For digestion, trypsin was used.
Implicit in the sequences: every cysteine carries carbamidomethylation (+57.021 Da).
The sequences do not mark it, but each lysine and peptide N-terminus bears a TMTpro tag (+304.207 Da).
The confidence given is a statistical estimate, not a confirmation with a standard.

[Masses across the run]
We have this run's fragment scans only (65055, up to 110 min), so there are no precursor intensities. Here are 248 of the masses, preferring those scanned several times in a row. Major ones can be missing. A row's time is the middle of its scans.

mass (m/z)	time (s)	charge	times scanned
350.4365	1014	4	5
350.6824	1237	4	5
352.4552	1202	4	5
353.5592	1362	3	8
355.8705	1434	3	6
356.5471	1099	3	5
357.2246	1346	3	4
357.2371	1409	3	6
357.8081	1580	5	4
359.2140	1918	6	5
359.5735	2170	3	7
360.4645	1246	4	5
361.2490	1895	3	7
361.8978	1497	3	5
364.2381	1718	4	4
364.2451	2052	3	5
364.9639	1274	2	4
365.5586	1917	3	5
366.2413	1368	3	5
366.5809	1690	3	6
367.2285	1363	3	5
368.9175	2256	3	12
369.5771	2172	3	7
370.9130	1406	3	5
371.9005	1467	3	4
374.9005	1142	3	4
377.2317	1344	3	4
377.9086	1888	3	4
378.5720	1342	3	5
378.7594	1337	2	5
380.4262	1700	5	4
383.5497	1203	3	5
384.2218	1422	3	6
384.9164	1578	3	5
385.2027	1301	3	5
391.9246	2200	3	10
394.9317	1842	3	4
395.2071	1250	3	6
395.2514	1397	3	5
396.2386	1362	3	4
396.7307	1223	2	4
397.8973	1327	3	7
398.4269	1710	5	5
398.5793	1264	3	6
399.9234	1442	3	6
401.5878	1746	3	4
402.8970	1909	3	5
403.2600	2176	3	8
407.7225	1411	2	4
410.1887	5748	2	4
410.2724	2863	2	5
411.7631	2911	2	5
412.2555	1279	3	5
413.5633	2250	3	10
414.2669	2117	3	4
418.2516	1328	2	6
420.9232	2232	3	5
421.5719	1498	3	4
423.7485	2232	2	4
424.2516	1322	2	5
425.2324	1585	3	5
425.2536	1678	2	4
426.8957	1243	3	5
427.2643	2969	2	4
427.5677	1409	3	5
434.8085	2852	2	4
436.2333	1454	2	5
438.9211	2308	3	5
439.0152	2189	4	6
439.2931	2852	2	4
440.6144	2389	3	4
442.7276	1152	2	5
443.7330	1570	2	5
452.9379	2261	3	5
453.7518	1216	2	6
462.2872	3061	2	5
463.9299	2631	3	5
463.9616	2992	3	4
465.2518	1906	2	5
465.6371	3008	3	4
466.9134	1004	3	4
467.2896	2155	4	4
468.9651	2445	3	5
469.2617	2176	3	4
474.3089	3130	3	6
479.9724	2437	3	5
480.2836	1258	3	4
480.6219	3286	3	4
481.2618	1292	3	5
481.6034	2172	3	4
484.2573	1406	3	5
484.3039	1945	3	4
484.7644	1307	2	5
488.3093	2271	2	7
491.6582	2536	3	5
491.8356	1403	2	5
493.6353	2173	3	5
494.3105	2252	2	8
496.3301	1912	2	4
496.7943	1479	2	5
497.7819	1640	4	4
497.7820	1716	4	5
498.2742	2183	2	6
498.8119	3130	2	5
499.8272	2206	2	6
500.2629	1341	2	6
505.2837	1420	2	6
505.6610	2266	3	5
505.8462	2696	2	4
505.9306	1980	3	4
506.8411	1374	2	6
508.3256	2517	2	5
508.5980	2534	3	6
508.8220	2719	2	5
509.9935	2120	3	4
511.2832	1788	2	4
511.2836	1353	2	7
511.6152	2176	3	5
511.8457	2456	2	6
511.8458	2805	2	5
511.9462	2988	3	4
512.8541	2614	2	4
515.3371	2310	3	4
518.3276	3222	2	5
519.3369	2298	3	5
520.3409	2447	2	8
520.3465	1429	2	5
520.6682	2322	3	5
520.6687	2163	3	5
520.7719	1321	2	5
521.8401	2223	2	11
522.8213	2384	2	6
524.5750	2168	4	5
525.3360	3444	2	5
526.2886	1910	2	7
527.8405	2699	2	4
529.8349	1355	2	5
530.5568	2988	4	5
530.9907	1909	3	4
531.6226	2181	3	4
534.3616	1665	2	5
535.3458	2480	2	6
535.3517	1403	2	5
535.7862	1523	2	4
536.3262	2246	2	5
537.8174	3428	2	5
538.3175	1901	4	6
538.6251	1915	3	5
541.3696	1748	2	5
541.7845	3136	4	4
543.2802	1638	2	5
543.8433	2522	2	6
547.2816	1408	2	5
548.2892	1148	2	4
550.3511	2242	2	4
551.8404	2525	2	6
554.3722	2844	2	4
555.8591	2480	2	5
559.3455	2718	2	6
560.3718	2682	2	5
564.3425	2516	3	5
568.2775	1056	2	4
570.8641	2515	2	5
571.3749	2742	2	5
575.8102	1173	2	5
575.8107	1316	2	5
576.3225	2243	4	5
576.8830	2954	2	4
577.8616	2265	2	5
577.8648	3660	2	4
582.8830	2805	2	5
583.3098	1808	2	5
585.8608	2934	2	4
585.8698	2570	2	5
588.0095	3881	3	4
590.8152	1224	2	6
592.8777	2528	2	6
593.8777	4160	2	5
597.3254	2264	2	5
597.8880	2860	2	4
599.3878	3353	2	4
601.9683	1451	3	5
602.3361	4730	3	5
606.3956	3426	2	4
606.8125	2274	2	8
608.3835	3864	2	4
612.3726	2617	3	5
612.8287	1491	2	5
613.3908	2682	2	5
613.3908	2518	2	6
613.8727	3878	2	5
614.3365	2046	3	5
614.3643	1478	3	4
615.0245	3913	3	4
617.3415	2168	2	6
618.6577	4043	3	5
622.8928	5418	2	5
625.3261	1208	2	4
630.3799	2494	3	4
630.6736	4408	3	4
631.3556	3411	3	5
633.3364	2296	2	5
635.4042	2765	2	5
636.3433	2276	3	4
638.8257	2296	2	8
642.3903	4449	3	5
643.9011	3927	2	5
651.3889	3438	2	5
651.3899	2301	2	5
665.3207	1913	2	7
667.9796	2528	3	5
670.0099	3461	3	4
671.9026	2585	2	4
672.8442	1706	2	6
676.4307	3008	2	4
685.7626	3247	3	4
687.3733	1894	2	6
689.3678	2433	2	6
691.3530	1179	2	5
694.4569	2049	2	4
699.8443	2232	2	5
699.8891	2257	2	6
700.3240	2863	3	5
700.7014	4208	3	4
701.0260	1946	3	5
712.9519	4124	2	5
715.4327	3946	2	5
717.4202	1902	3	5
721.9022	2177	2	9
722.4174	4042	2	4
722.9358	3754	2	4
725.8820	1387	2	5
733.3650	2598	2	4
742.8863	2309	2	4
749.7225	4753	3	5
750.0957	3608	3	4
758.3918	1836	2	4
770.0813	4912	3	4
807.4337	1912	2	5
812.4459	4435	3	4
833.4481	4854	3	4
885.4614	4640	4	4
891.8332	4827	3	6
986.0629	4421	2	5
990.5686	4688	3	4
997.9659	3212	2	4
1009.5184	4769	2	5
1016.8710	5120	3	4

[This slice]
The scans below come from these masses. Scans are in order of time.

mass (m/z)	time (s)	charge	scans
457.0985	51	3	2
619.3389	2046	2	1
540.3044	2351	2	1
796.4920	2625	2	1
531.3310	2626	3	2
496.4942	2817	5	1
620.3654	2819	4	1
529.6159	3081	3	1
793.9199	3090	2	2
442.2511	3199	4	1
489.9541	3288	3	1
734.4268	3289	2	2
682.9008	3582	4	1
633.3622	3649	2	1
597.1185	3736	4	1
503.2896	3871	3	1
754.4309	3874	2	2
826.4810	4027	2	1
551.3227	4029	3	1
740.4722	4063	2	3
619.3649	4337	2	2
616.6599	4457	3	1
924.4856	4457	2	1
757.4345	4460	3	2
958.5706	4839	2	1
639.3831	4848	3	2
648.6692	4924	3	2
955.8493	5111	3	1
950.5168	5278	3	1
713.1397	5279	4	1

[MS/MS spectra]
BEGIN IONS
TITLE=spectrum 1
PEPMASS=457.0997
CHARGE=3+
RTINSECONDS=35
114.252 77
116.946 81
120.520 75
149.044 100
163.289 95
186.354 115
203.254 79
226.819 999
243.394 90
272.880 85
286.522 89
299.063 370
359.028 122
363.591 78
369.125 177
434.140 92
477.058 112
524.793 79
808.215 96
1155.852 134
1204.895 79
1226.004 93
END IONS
Rank 1: no confident match

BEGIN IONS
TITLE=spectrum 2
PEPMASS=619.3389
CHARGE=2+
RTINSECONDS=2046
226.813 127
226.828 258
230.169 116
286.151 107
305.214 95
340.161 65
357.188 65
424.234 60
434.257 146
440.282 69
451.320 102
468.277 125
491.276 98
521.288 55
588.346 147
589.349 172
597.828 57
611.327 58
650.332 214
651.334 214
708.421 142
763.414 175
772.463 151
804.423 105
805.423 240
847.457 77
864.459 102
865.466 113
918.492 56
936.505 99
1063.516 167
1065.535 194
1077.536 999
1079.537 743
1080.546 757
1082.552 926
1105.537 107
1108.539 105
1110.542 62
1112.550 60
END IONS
Rank 1: ESEITAQR - 0.90
Assignments: 588.346: y5, 804.423: y7, 434.257: b1, 521.288: b2, 650.332: b3, 763.414: b4, 864.459: b5, 286.151: y2-NH3, 357.188: y3-NH3, 305.214: intact tag

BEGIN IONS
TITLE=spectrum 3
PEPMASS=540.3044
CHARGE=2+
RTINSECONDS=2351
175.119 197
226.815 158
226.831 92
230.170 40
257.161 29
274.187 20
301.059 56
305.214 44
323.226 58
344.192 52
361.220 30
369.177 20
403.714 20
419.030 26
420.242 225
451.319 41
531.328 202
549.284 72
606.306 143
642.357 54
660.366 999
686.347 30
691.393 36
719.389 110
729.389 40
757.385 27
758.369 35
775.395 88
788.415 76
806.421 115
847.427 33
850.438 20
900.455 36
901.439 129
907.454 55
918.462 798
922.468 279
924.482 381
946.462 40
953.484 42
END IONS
Rank 1: N[Deamidated]EGISVR - 0.99
Assignments: 175.119: y1, 274.187: y2, 361.220: y3, 531.328: y5, 660.366: y6, 420.242: b1, 549.284: b2, 606.306: b3, 719.389: b4, 806.421: b5, 257.161: y2-NH3, 344.192: y3-NH3, 642.357: y6-H2O, 788.415: b5-H2O, 691.393: a4, 305.214: intact tag

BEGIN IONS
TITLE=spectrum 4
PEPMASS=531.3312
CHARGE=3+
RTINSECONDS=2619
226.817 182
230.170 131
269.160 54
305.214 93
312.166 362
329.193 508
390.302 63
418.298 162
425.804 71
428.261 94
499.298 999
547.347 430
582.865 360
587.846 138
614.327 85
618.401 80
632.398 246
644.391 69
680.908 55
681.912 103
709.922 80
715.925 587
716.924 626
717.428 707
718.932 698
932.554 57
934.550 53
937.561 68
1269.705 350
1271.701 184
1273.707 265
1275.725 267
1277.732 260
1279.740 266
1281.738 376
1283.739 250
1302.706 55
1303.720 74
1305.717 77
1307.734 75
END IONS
Rank 1: IKQDAVPGR - 0.99
Assignments: 329.193: y3, 428.261: y4, 499.298: y5, 614.327: y6, 587.846: y8++, 418.298: b1, 425.804: b2++, 547.347: b4++, 582.865: b5++, 632.398: b6++, 312.166: y3-NH3, 390.302: a1, 305.214: intact tag

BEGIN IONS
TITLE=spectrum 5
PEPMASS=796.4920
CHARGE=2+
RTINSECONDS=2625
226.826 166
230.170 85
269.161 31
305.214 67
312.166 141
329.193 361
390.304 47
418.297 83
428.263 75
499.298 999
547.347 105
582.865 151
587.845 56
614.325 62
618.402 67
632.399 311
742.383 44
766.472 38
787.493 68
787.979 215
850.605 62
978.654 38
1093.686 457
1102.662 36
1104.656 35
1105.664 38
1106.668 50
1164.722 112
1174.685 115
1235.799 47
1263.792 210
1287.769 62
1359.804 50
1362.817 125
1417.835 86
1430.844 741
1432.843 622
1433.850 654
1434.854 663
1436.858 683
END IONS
Same neutral mass as scan 4, at another charge and at about the same time. Shared peaks include scan 4's b4++, b5++, b6++, y3, y4, y5, y6 and y8++.
Rank 1: IKQDAVPGR - 0.99
Assignments: 329.193: y3, 428.263: y4, 499.298: y5, 614.325: y6, 742.383: y7, 1174.685: y8, 587.845: y8++, 418.297: b1, 850.605: b2, 978.654: b3, 1093.686: b4, 547.347: b4++, 1164.722: b5, 582.865: b5++, 1263.792: b6, 632.399: b6++, 312.166: y3-NH3, 390.304: a1, 1235.799: a6, 787.493: parent-H2O++, 787.979: parent-NH3++, 305.214: intact tag

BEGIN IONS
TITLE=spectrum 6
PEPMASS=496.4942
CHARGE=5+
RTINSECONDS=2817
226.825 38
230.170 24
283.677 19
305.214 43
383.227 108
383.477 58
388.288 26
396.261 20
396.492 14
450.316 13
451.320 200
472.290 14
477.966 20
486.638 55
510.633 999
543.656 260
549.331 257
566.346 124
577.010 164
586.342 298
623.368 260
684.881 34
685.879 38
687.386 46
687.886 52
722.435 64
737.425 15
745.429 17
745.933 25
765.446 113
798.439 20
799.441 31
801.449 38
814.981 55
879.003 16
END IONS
Rank 1: KGHVRPMDVQVGDK - 0.99
Assignments: 451.320: y1, 566.346: y2, 283.677: y2++, 623.368: y3, 722.435: y4, 396.261: b5+++, 472.290: b7+++, 765.446: b8++, 510.633: b8+++, 814.981: b9++, 543.656: b9+++, 879.003: b10++, 586.342: b10+++, 305.214: intact tag

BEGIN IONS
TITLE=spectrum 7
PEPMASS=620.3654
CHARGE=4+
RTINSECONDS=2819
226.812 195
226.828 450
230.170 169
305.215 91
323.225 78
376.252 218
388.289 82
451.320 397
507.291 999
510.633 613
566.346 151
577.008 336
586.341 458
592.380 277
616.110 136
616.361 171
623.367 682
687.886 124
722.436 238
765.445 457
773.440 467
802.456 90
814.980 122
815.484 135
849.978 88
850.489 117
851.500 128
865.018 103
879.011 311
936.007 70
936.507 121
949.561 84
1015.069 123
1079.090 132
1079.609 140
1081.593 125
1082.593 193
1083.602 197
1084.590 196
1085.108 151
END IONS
Same neutral mass as scan 6, at another charge and at about the same time. Recurring here: that scan's b8+++, b9++, b10++, b10+++, y1, y2, y3 and y4.
Rank 1: KGHVRPMDVQVGDK - 0.90
Assignments: 451.320: y1, 566.346: y2, 623.367: y3, 722.436: y4, 850.489: y5, 949.561: y6, 765.445: b8++, 510.633: b8+++, 814.980: b9++, 879.011: b10++, 586.341: b10+++, 616.110: parent-NH3++++, 305.215: intact tag, 616.361: parent-NH3++++ M+1, 815.484: b9++ M+1, 851.500: y5 M+1

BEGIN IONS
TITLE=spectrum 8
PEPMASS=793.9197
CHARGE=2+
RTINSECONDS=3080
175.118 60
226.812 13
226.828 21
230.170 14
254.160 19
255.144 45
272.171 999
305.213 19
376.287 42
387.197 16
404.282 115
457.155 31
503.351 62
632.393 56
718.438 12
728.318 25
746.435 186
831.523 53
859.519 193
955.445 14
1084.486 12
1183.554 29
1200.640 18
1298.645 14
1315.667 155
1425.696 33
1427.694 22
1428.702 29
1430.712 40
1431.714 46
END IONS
Rank 1: VVENIPEDDPR - 0.99
Assignments: 175.118: y1, 272.171: y2, 387.197: y3, 728.318: y6, 955.445: y8, 1084.486: y9, 1183.554: y10, 404.282: b1, 503.351: b2, 632.393: b3, 746.435: b4, 859.519: b5, 1200.640: b8, 1315.667: b9, 254.160: y2-H2O, 255.144: y2-NH3, 1298.645: b9-NH3, 376.287: a1, 718.438: a4, 831.523: a5, 457.155: internal PEDD, 305.213: intact tag

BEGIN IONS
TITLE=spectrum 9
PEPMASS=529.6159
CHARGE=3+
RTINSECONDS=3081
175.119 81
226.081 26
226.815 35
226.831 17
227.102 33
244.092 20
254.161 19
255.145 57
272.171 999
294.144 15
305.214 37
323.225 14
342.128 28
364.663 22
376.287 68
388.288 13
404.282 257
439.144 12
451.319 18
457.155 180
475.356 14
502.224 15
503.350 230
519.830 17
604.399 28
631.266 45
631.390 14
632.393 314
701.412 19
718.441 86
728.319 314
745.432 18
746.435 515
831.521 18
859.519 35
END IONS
Same neutral mass as scan 8, in a different charge state and at about the same time. Shared peaks include that scan's b1, b2, b3, b4, b5, y1, y2 and y6.
Rank 1: VVENIPEDDPR - 0.99
Assignments: 175.119: y1, 272.171: y2, 502.224: y4, 631.266: y5, 728.319: y6, 364.663: y6++, 404.282: b1, 503.350: b2, 632.393: b3, 746.435: b4, 859.519: b5, 254.161: y2-H2O, 255.145: y2-NH3, 376.287: a1, 475.356: a2, 604.399: a3, 718.441: a4, 831.521: a5, 226.081: internal EN-H2O, 227.102: internal PE, 244.092: internal EN, 342.128: internal PED, 457.155: internal PEDD, 305.214: intact tag

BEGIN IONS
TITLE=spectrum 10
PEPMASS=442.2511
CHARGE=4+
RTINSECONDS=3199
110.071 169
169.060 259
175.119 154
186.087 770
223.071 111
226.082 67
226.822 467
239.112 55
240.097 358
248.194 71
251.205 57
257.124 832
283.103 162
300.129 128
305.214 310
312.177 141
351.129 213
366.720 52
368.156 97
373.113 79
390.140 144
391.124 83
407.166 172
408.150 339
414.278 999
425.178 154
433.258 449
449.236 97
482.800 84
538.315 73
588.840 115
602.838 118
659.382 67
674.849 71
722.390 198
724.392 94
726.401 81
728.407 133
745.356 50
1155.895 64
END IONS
Rank 1: LLRMEQELHHR - 0.90
Assignments: 175.119: y1, 312.177: y2, 449.236: y3, 674.849: y10++, 538.315: b6++, 602.838: b7++, 659.382: b8++, 110.071: imm(H), 305.214: intact tag

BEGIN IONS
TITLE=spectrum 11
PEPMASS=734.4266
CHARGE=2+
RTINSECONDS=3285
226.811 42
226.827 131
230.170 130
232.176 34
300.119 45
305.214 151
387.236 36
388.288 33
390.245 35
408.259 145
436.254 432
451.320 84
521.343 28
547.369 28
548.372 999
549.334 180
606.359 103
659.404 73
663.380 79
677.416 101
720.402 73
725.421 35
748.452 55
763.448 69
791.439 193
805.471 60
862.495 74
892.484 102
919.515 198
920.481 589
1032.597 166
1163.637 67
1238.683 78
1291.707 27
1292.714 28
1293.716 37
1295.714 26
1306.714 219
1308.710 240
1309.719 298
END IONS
Rank 1: MLGGGAEPK - 0.99
Assignments: 451.320: y1, 548.372: y2, 677.416: y3, 748.452: y4, 805.471: y5, 862.495: y6, 919.515: y7, 1032.597: y8, 436.254: b1, 549.334: b2, 606.359: b3, 663.380: b4, 720.402: b5, 791.439: b6, 920.481: b7, 659.404: y3-H2O, 408.259: a1, 521.343: a2, 763.448: a6, 892.484: a7, 725.421: parent-H2O++, 305.214: intact tag

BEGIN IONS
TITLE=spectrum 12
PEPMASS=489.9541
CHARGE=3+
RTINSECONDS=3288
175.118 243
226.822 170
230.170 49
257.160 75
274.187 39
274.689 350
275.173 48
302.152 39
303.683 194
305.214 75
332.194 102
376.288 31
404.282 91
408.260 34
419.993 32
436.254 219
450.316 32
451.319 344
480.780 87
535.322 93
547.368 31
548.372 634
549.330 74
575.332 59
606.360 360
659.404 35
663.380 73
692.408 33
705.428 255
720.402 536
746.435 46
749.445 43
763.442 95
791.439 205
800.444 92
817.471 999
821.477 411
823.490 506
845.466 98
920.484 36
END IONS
The same neutral mass as scan 11, in a different charge state and at about the same time. The peaks in common include scan 11's b1, b3, b4, b5, b6, b7, y1 and y2.
Rank 1: MLGGGAEPK - 0.99
Assignments: 451.319: y1, 548.372: y2, 274.689: y2++, 436.254: b1, 606.360: b3, 663.380: b4, 720.402: b5, 791.439: b6, 920.484: b7, 659.404: y3-H2O, 845.466: y6-NH3, 408.260: a1, 692.408: a5, 763.442: a6, 305.214: intact tag

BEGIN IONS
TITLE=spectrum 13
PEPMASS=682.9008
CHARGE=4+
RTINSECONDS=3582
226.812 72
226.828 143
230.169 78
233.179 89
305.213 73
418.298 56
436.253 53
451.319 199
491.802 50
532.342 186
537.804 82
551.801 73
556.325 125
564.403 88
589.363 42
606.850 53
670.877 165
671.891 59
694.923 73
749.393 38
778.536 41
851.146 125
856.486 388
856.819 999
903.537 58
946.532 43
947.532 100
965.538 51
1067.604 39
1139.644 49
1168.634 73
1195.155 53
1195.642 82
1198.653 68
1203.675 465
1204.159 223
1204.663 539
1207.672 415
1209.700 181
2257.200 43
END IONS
Rank 1: MNKETQPIDRETLLK - 0.99
Assignments: 451.319: y1, 564.403: y2, 778.536: y4, 532.342: y6++, 694.923: y9++, 436.253: b1, 491.802: b3++, 556.325: b4++, 606.850: b5++, 670.877: b6++, 1139.644: b14++, 305.213: intact tag

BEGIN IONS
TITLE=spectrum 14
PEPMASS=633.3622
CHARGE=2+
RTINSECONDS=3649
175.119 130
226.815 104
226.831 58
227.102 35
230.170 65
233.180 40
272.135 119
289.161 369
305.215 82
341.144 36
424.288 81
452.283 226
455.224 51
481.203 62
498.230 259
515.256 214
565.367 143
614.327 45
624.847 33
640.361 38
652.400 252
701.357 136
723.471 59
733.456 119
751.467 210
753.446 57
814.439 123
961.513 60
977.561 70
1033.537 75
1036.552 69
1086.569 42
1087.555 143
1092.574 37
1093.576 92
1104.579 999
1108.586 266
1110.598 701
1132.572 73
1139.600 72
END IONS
Rank 1: FISVPENR - 0.99
Assignments: 175.119: y1, 289.161: y2, 515.256: y4, 614.327: y5, 701.357: y6, 814.439: y7, 452.283: b1, 565.367: b2, 652.400: b3, 751.467: b4, 977.561: b6, 272.135: y2-NH3, 498.230: y4-NH3, 733.456: b4-H2O, 424.288: a1, 723.471: a4, 624.847: parent-NH3++, 227.102: internal PE, 341.144: internal PEN, 305.215: intact tag

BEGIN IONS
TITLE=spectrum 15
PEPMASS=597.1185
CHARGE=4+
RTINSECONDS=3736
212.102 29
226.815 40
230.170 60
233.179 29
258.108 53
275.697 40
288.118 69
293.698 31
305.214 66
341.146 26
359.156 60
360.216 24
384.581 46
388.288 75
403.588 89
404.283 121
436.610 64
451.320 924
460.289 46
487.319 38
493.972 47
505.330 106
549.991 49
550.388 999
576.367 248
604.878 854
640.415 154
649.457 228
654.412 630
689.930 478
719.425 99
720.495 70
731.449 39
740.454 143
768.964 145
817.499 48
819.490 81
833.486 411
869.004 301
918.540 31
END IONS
Rank 1: VTVDKGVATGEAVVK - 0.99
Assignments: 451.320: y1, 550.388: y2, 275.697: y2++, 649.457: y3, 720.495: y4, 404.283: b1, 505.330: b2, 719.425: b4, 576.367: b5++, 604.878: b6++, 654.412: b7++, 689.930: b8++, 740.454: b9++, 768.964: b10++, 833.486: b11++, 869.004: b12++, 918.540: b13++, 487.319: b2-H2O, 731.449: b9-H2O++, 258.108: internal GEA, 288.118: internal TGE, 359.156: internal ATGE, 305.214: intact tag

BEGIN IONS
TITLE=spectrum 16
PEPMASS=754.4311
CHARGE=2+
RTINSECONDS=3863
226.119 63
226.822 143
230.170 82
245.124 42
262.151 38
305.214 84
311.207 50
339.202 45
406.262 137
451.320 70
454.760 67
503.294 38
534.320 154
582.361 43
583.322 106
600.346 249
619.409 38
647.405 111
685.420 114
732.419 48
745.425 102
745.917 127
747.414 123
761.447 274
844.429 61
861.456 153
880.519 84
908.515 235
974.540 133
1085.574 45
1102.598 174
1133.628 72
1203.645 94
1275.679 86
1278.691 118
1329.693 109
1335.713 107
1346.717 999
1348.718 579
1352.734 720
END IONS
Rank 1: TQLNFPGAISR - 0.99
Assignments: 262.151: y2, 503.294: y5, 600.346: y6, 747.414: y7, 861.456: y8, 974.540: y9, 1102.598: y10, 406.262: b1, 534.320: b2, 647.405: b3, 761.447: b4, 908.515: b5, 1133.628: b8, 245.124: y2-NH3, 583.322: y6-NH3, 844.429: y8-NH3, 1085.574: y10-NH3, 619.409: a3, 880.519: a5, 745.425: parent-H2O++, 745.917: parent-NH3++, 226.119: internal PGA, 339.202: internal PGAI, 305.214: intact tag

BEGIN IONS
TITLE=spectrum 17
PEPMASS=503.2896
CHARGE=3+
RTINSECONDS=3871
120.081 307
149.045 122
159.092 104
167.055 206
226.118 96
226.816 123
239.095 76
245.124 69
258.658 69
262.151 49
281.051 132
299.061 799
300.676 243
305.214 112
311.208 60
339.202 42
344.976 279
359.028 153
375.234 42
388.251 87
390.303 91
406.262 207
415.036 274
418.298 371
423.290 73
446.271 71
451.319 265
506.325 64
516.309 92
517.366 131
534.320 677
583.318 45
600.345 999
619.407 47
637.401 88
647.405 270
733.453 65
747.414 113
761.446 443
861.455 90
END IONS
The same neutral mass as scan 16, at another charge and at about the same time. Shared peaks include that scan's b1, b2, b3, b4, y2, y6, y7 and y8.
Rank 1: TQLNFPGAISR - 0.99
Assignments: 262.151: y2, 375.234: y3, 446.271: y4, 600.345: y6, 300.676: y6++, 747.414: y7, 861.455: y8, 406.262: b1, 534.320: b2, 647.405: b3, 761.446: b4, 245.124: y2-NH3, 583.318: y6-NH3, 516.309: b2-H2O, 506.325: a2, 619.407: a3, 733.453: a4, 226.118: internal PGA, 339.202: internal PGAI, 120.081: imm(F), 305.214: intact tag

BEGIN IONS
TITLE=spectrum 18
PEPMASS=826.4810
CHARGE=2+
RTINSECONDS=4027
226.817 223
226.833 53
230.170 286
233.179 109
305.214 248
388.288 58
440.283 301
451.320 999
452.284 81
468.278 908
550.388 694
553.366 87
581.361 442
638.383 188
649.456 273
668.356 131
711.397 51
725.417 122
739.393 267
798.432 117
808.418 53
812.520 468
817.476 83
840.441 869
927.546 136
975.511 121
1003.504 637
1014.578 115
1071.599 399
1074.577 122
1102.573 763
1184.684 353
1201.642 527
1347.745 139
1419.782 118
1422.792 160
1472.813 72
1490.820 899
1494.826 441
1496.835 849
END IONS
Rank 1: YLGSDYVVK - 0.99
Assignments: 451.320: y1, 550.388: y2, 649.456: y3, 812.520: y4, 927.546: y5, 1014.578: y6, 1071.599: y7, 1184.684: y8, 468.278: b1, 581.361: b2, 638.383: b3, 725.417: b4, 840.441: b5, 1003.504: b6, 1102.573: b7, 1201.642: b8, 440.283: a1, 553.366: a2, 975.511: a6, 1074.577: a7, 817.476: parent-H2O++, 305.214: intact tag

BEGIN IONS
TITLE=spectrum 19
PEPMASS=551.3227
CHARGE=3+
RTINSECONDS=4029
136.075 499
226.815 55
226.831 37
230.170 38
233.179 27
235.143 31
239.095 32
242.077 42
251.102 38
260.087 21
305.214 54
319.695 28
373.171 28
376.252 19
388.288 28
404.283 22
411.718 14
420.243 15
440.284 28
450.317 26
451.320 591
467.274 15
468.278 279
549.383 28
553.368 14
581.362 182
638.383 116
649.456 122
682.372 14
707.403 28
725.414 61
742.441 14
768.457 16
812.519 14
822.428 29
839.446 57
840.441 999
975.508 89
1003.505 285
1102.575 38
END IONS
The same neutral mass as scan 18, in a different charge state and at about the same time. The peaks in common include that scan's b3, b4, b5, b6, b7, y1, y3 and y4.
Rank 1: YLGSDYVVK - 0.99
Assignments: 451.320: y1, 649.456: y3, 812.519: y4, 468.278: b1, 581.362: b2, 638.383: b3, 725.414: b4, 840.441: b5, 1003.505: b6, 1102.575: b7, 707.403: b4-H2O, 822.428: b5-H2O, 440.284: a1, 553.368: a2, 975.508: a6, 242.077: internal GSD-H2O, 260.087: internal GSD, 373.171: internal LGSD, 136.075: imm(Y), 305.214: intact tag

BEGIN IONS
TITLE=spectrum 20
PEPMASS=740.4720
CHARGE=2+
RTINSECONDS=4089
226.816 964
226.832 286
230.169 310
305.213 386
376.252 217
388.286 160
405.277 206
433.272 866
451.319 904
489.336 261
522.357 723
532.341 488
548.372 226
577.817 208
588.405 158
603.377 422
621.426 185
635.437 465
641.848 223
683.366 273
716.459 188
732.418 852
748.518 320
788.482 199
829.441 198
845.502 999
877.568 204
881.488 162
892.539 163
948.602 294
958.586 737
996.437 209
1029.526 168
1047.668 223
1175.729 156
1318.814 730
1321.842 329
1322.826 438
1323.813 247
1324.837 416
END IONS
Rank 1: QVAELIAK - 0.99
Assignments: 451.319: y1, 522.357: y2, 635.437: y3, 748.518: y4, 877.568: y5, 948.602: y6, 1047.668: y7, 433.272: b1, 532.341: b2, 603.377: b3, 732.418: b4, 845.502: b5, 958.586: b6, 405.277: a1, 305.213: intact tag
Probably co-isolated: AIVEAAGLK [z=2] - 489.336: b2, 588.405: b3, 621.426: y3, 788.482: b5, 892.539: y6

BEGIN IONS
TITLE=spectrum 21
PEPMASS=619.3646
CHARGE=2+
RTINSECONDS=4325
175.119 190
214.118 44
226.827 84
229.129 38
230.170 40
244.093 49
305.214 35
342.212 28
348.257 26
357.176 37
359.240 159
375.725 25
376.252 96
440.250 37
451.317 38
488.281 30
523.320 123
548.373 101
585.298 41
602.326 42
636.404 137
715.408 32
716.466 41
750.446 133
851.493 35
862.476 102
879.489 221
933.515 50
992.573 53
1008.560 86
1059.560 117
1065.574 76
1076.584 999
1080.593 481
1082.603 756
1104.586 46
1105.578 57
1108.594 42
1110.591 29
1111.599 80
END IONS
Rank 1: AFLNELAR - 0.99
Assignments: 175.119: y1, 359.240: y3, 488.281: y4, 602.326: y5, 715.408: y6, 862.476: y7, 376.252: b1, 523.320: b2, 636.404: b3, 750.446: b4, 879.489: b5, 992.573: b6, 229.129: y2-NH3, 342.212: y3-NH3, 585.298: y5-NH3, 348.257: a1, 851.493: a5, 357.176: internal LNE, 305.214: intact tag

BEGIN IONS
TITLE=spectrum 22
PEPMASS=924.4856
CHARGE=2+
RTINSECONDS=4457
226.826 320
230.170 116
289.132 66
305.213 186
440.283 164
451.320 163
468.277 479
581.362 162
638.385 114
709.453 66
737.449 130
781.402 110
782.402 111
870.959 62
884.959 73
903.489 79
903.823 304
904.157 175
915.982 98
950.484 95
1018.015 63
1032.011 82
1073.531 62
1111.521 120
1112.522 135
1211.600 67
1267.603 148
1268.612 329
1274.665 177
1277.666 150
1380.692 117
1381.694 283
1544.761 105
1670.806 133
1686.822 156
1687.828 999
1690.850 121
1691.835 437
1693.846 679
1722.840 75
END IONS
Rank 1: YIGVSNETAFGVMR - 0.90
Assignments: 781.402: y7, 1111.521: y10, 1267.603: y12, 1380.692: y13, 468.277: b1, 581.362: b2, 638.385: b3, 737.449: b4, 289.132: y2-NH3, 440.283: a1, 709.453: a4, 915.982: parent-NH3++, 305.213: intact tag, 782.402: y7 M+1, 1112.522: y10 M+1

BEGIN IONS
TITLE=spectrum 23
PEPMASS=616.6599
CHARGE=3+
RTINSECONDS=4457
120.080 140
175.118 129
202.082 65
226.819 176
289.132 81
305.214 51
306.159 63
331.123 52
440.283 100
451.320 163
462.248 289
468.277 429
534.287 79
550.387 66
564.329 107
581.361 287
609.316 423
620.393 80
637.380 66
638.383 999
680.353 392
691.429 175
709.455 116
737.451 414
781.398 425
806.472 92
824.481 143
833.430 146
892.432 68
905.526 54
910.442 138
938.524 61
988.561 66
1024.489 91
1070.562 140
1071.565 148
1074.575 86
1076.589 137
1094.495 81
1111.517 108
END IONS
The same neutral mass as scan 22, in a different charge state and at about the same time. Recurring here: scan 22's b1, b2, b3, b4, y7 and y10.
Rank 1: YIGVSNETAFGVMR - 0.99
Assignments: 175.118: y1, 306.159: y2, 462.248: y4, 609.316: y5, 680.353: y6, 781.398: y7, 910.442: y8, 1024.489: y9, 1111.517: y10, 468.277: b1, 581.361: b2, 638.383: b3, 737.451: b4, 824.481: b5, 938.524: b6, 289.132: y2-NH3, 892.432: y8-H2O, 1094.495: y10-NH3, 806.472: b5-H2O, 440.283: a1, 709.455: a4, 202.082: internal SN, 331.123: internal SNE, 120.080: imm(F), 305.214: intact tag

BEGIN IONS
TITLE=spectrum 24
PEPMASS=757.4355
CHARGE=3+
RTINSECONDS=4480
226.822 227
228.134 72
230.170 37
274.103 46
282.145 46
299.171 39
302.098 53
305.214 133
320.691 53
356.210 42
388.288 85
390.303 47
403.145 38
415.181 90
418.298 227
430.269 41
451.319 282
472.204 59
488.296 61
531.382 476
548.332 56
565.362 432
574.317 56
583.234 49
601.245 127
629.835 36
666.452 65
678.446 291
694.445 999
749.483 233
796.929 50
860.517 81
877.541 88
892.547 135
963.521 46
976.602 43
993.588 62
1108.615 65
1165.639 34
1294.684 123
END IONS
Rank 1: LIYPTTN[Deamidated]GEVQALNK - 0.99
Assignments: 451.319: y1, 565.362: y2, 678.446: y3, 749.483: y4, 877.541: y5, 976.602: y6, 418.298: b1, 531.382: b2, 694.445: b3, 892.547: b5, 993.588: b6, 1108.615: b7, 1165.639: b8, 1294.684: b9, 548.332: y2-NH3, 860.517: y5-NH3, 390.303: a1, 666.452: a3, 228.134: internal VQ, 274.103: internal TN[Deamidated]G, 299.171: internal VQA, 302.098: internal N[Deamidated]GE, 403.145: internal TN[Deamidated]GE, 415.181: internal PTTN[Deamidated], 472.204: internal PTTN[Deamidated]G, 601.245: internal PTTN[Deamidated]GE, 305.214: intact tag

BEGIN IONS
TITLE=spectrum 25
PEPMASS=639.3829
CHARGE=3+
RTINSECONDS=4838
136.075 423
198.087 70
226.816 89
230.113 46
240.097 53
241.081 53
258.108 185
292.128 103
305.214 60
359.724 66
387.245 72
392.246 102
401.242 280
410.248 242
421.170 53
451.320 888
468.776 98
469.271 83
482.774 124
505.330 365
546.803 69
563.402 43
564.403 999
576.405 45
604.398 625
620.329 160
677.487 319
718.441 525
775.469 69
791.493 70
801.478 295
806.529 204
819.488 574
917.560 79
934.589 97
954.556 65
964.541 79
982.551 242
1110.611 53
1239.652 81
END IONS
Rank 1: SLVNTYQEILK - 0.99
Assignments: 451.320: y1, 564.403: y2, 677.487: y3, 806.529: y4, 934.589: y5, 392.246: b1, 505.330: b2, 604.398: b3, 718.441: b4, 819.488: b5, 982.551: b6, 1110.611: b7, 1239.652: b8, 917.560: y5-NH3, 801.478: b5-H2O, 964.541: b6-H2O, 576.405: a3, 791.493: a5, 954.556: a6, 230.113: internal QE-CO, 240.097: internal QE-H2O, 258.108: internal QE, 292.128: internal YQ, 421.170: internal YQE, 136.075: imm(Y), 305.214: intact tag

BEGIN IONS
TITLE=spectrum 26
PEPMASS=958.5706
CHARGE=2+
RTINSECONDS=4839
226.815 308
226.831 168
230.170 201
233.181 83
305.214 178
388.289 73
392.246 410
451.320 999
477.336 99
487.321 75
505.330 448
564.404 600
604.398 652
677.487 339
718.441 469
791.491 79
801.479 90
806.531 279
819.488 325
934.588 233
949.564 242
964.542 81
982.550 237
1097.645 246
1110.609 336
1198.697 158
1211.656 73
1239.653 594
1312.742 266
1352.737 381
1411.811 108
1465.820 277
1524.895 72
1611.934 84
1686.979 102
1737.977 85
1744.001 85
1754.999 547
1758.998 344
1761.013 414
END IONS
The same neutral mass as scan 25, in a different charge state and at about the same time. Shared peaks include scan 25's b6, b7, b8, y1, y2, y3, y4 and y5.
Rank 1: SLVNTYQEILK - 0.99
Assignments: 451.320: y1, 564.404: y2, 677.487: y3, 806.531: y4, 934.588: y5, 1097.645: y6, 1198.697: y7, 1312.742: y8, 1411.811: y9, 1524.895: y10, 392.246: b1, 505.330: b2, 604.398: b3, 718.441: b4, 819.488: b5, 982.550: b6, 1110.609: b7, 1239.653: b8, 1352.737: b9, 1465.820: b10, 487.321: b2-H2O, 801.479: b5-H2O, 964.542: b6-H2O, 477.336: a2, 791.491: a5, 1211.656: a8, 949.564: parent-H2O++, 305.214: intact tag

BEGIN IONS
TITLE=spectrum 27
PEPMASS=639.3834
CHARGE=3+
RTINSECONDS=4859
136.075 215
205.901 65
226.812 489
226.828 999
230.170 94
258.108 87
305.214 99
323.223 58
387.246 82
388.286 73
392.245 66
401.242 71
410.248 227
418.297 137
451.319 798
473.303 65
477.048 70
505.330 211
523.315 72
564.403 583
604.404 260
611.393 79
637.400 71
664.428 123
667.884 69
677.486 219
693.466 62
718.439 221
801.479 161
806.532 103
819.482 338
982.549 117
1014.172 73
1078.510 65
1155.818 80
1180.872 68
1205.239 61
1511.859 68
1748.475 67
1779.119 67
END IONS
The same precursor as scan 25 and at about the same time. Shared peaks include scan 25's b2, b4, b5, b6, y1, y2, y3 and y4.
Rank 1: SLVNTYQEILK - 0.99
Assignments: 451.319: y1, 564.403: y2, 677.486: y3, 806.532: y4, 392.245: b1, 505.330: b2, 718.439: b4, 819.482: b5, 982.549: b6, 801.479: b5-H2O, 258.108: internal QE, 136.075: imm(Y), 305.214: intact tag

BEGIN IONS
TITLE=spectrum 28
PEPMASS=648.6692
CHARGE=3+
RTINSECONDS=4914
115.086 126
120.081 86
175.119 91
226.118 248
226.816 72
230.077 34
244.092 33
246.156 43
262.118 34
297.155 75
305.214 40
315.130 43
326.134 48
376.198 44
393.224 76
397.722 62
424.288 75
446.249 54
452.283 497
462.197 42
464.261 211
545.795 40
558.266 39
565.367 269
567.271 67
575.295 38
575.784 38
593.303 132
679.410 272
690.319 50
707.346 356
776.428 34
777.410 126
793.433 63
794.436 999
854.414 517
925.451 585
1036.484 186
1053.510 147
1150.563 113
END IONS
Rank 1: FLNDPQAFNEAFAR - 0.99
Assignments: 175.119: y1, 246.156: y2, 393.224: y3, 464.261: y4, 593.303: y5, 297.155: y5++, 707.346: y6, 854.414: y7, 925.451: y8, 1053.510: y9, 1150.563: y10, 575.784: y10++, 690.319: y12++, 452.283: b1, 565.367: b2, 679.410: b3, 794.436: b4, 376.198: y3-NH3, 446.249: y4-H2O, 575.295: y5-H2O, 1036.484: y9-NH3, 567.271: y10-NH3++, 776.428: b4-H2O, 777.410: b4-NH3, 424.288: a1, 226.118: internal PQ, 230.077: internal ND, 244.092: internal NE, 262.118: internal FN, 315.130: internal NEA, 462.197: internal AFNE, 558.266: internal PQAFN, 120.081: imm(F), 305.214: intact tag

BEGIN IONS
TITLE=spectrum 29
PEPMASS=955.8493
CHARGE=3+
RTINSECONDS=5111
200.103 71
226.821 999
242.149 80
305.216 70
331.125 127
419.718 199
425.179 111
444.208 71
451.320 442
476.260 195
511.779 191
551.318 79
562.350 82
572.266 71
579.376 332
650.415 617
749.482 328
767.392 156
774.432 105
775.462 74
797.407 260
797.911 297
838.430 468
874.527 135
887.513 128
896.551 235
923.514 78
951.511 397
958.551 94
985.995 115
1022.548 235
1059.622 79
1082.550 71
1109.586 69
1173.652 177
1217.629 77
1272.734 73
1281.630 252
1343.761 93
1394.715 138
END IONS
Rank 1: M[Oxidation]VSEAIASGDIQAVNYFVAQK - 0.99
Assignments: 451.320: y1, 579.376: y2, 650.415: y3, 749.482: y4, 896.551: y5, 1059.622: y6, 1173.652: y7, 1272.734: y8, 1343.761: y9, 551.318: b2, 767.392: b4, 838.430: b5, 951.511: b6, 1022.548: b7, 1109.586: b8, 1281.630: b10, 1394.715: b11, 562.350: y2-NH3, 774.432: b5-CH4SO, 887.513: b6-CH4SO, 958.551: b7-CH4SO, 1217.629: b10-CH4SO, 923.514: a6, 200.103: internal QA, 242.149: internal IQ, 331.125: internal ASGD, 425.179: internal NYF, 305.216: intact tag

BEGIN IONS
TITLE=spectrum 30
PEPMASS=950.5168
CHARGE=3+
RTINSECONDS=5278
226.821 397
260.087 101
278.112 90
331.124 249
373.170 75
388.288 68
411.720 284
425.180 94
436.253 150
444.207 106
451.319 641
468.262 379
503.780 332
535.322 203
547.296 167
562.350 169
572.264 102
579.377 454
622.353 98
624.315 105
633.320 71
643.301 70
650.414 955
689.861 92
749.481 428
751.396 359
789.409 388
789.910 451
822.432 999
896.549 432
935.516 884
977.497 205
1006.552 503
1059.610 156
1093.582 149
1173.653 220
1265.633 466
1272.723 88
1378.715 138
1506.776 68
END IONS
Against scan 29, this peptide measures about 16.00 Da lighter. The peaks in common include scan 29's y1, y2, y3, y4, y5, y6, y7 and y8. Shifted by that mass: that scan's b2 to 535.322, b4 to 751.396, b5 to 822.432, b6 to 935.516, b7 to 1006.552.
Rank 1: MVSEAIASGDIQAVNYFVAQK - 0.99
Assignments: 451.319: y1, 579.377: y2, 650.414: y3, 749.481: y4, 896.549: y5, 1059.610: y6, 1173.653: y7, 1272.723: y8, 436.253: b1, 535.322: b2, 622.353: b3, 751.396: b4, 822.432: b5, 935.516: b6, 1006.552: b7, 1093.582: b8, 1265.633: b10, 1378.715: b11, 1506.776: b12, 562.350: y2-NH3, 260.087: internal SGD, 278.112: internal NY, 331.124: internal ASGD, 373.170: internal SGDI, 425.180: internal NYF

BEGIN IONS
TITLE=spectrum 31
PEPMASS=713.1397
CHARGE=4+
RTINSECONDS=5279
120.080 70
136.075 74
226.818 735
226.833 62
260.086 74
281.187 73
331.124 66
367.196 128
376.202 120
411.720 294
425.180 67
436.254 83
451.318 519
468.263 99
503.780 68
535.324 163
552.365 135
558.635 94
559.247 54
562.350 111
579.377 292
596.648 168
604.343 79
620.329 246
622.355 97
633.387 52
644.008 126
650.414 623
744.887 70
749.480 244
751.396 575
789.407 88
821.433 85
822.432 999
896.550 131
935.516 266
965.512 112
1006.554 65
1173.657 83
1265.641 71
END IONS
Same neutral mass as scan 30, at another charge and at about the same time. Shared peaks include scan 30's b7, b10, y1, y2, y3, y4, y5 and y7.
Rank 1: MVSEAIASGDIQAVNYFVAQK - 0.99
Assignments: 451.318: y1, 579.377: y2, 650.414: y3, 749.480: y4, 896.550: y5, 1173.657: y7, 436.254: b1, 535.324: b2, 622.355: b3, 751.396: b4, 822.432: b5, 935.516: b6, 1006.554: b7, 1265.641: b10, 562.350: y2-NH3, 633.387: y3-NH3, 604.343: b3-H2O, 260.086: internal SGD, 331.124: internal ASGD, 425.180: internal NYF, 120.080: imm(F), 136.075: imm(Y)

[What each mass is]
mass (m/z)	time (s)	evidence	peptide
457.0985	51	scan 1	unknown
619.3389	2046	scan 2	ESEITAQR
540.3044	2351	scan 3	N[Deamidated]EGISVR
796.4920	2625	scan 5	IKQDAVPGR
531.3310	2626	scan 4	IKQDAVPGR
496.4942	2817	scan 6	KGHVRPMDVQVGDK
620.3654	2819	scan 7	KGHVRPMDVQVGDK
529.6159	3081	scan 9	VVENIPEDDPR
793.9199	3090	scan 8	VVENIPEDDPR
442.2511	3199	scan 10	LLRMEQELHHR
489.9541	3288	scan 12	MLGGGAEPK
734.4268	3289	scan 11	MLGGGAEPK
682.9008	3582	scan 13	MNKETQPIDRETLLK
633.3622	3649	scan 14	FISVPENR
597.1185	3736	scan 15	VTVDKGVATGEAVVK
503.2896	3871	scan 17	TQLNFPGAISR
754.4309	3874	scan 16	TQLNFPGAISR
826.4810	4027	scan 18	YLGSDYVVK
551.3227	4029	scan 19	YLGSDYVVK
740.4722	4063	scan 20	QVAELIAK
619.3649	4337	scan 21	AFLNELAR
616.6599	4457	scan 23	YIGVSNETAFGVMR
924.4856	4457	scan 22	YIGVSNETAFGVMR
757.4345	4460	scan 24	LIYPTTN[Deamidated]GEVQALNK
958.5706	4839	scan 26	SLVNTYQEILK
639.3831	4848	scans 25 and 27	SLVNTYQEILK
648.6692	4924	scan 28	FLNDPQAFNEAFAR
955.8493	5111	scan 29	M[Oxidation]VSEAIASGDIQAVNYFVAQK
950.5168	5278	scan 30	MVSEAIASGDIQAVNYFVAQK
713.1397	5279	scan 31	MVSEAIASGDIQAVNYFVAQK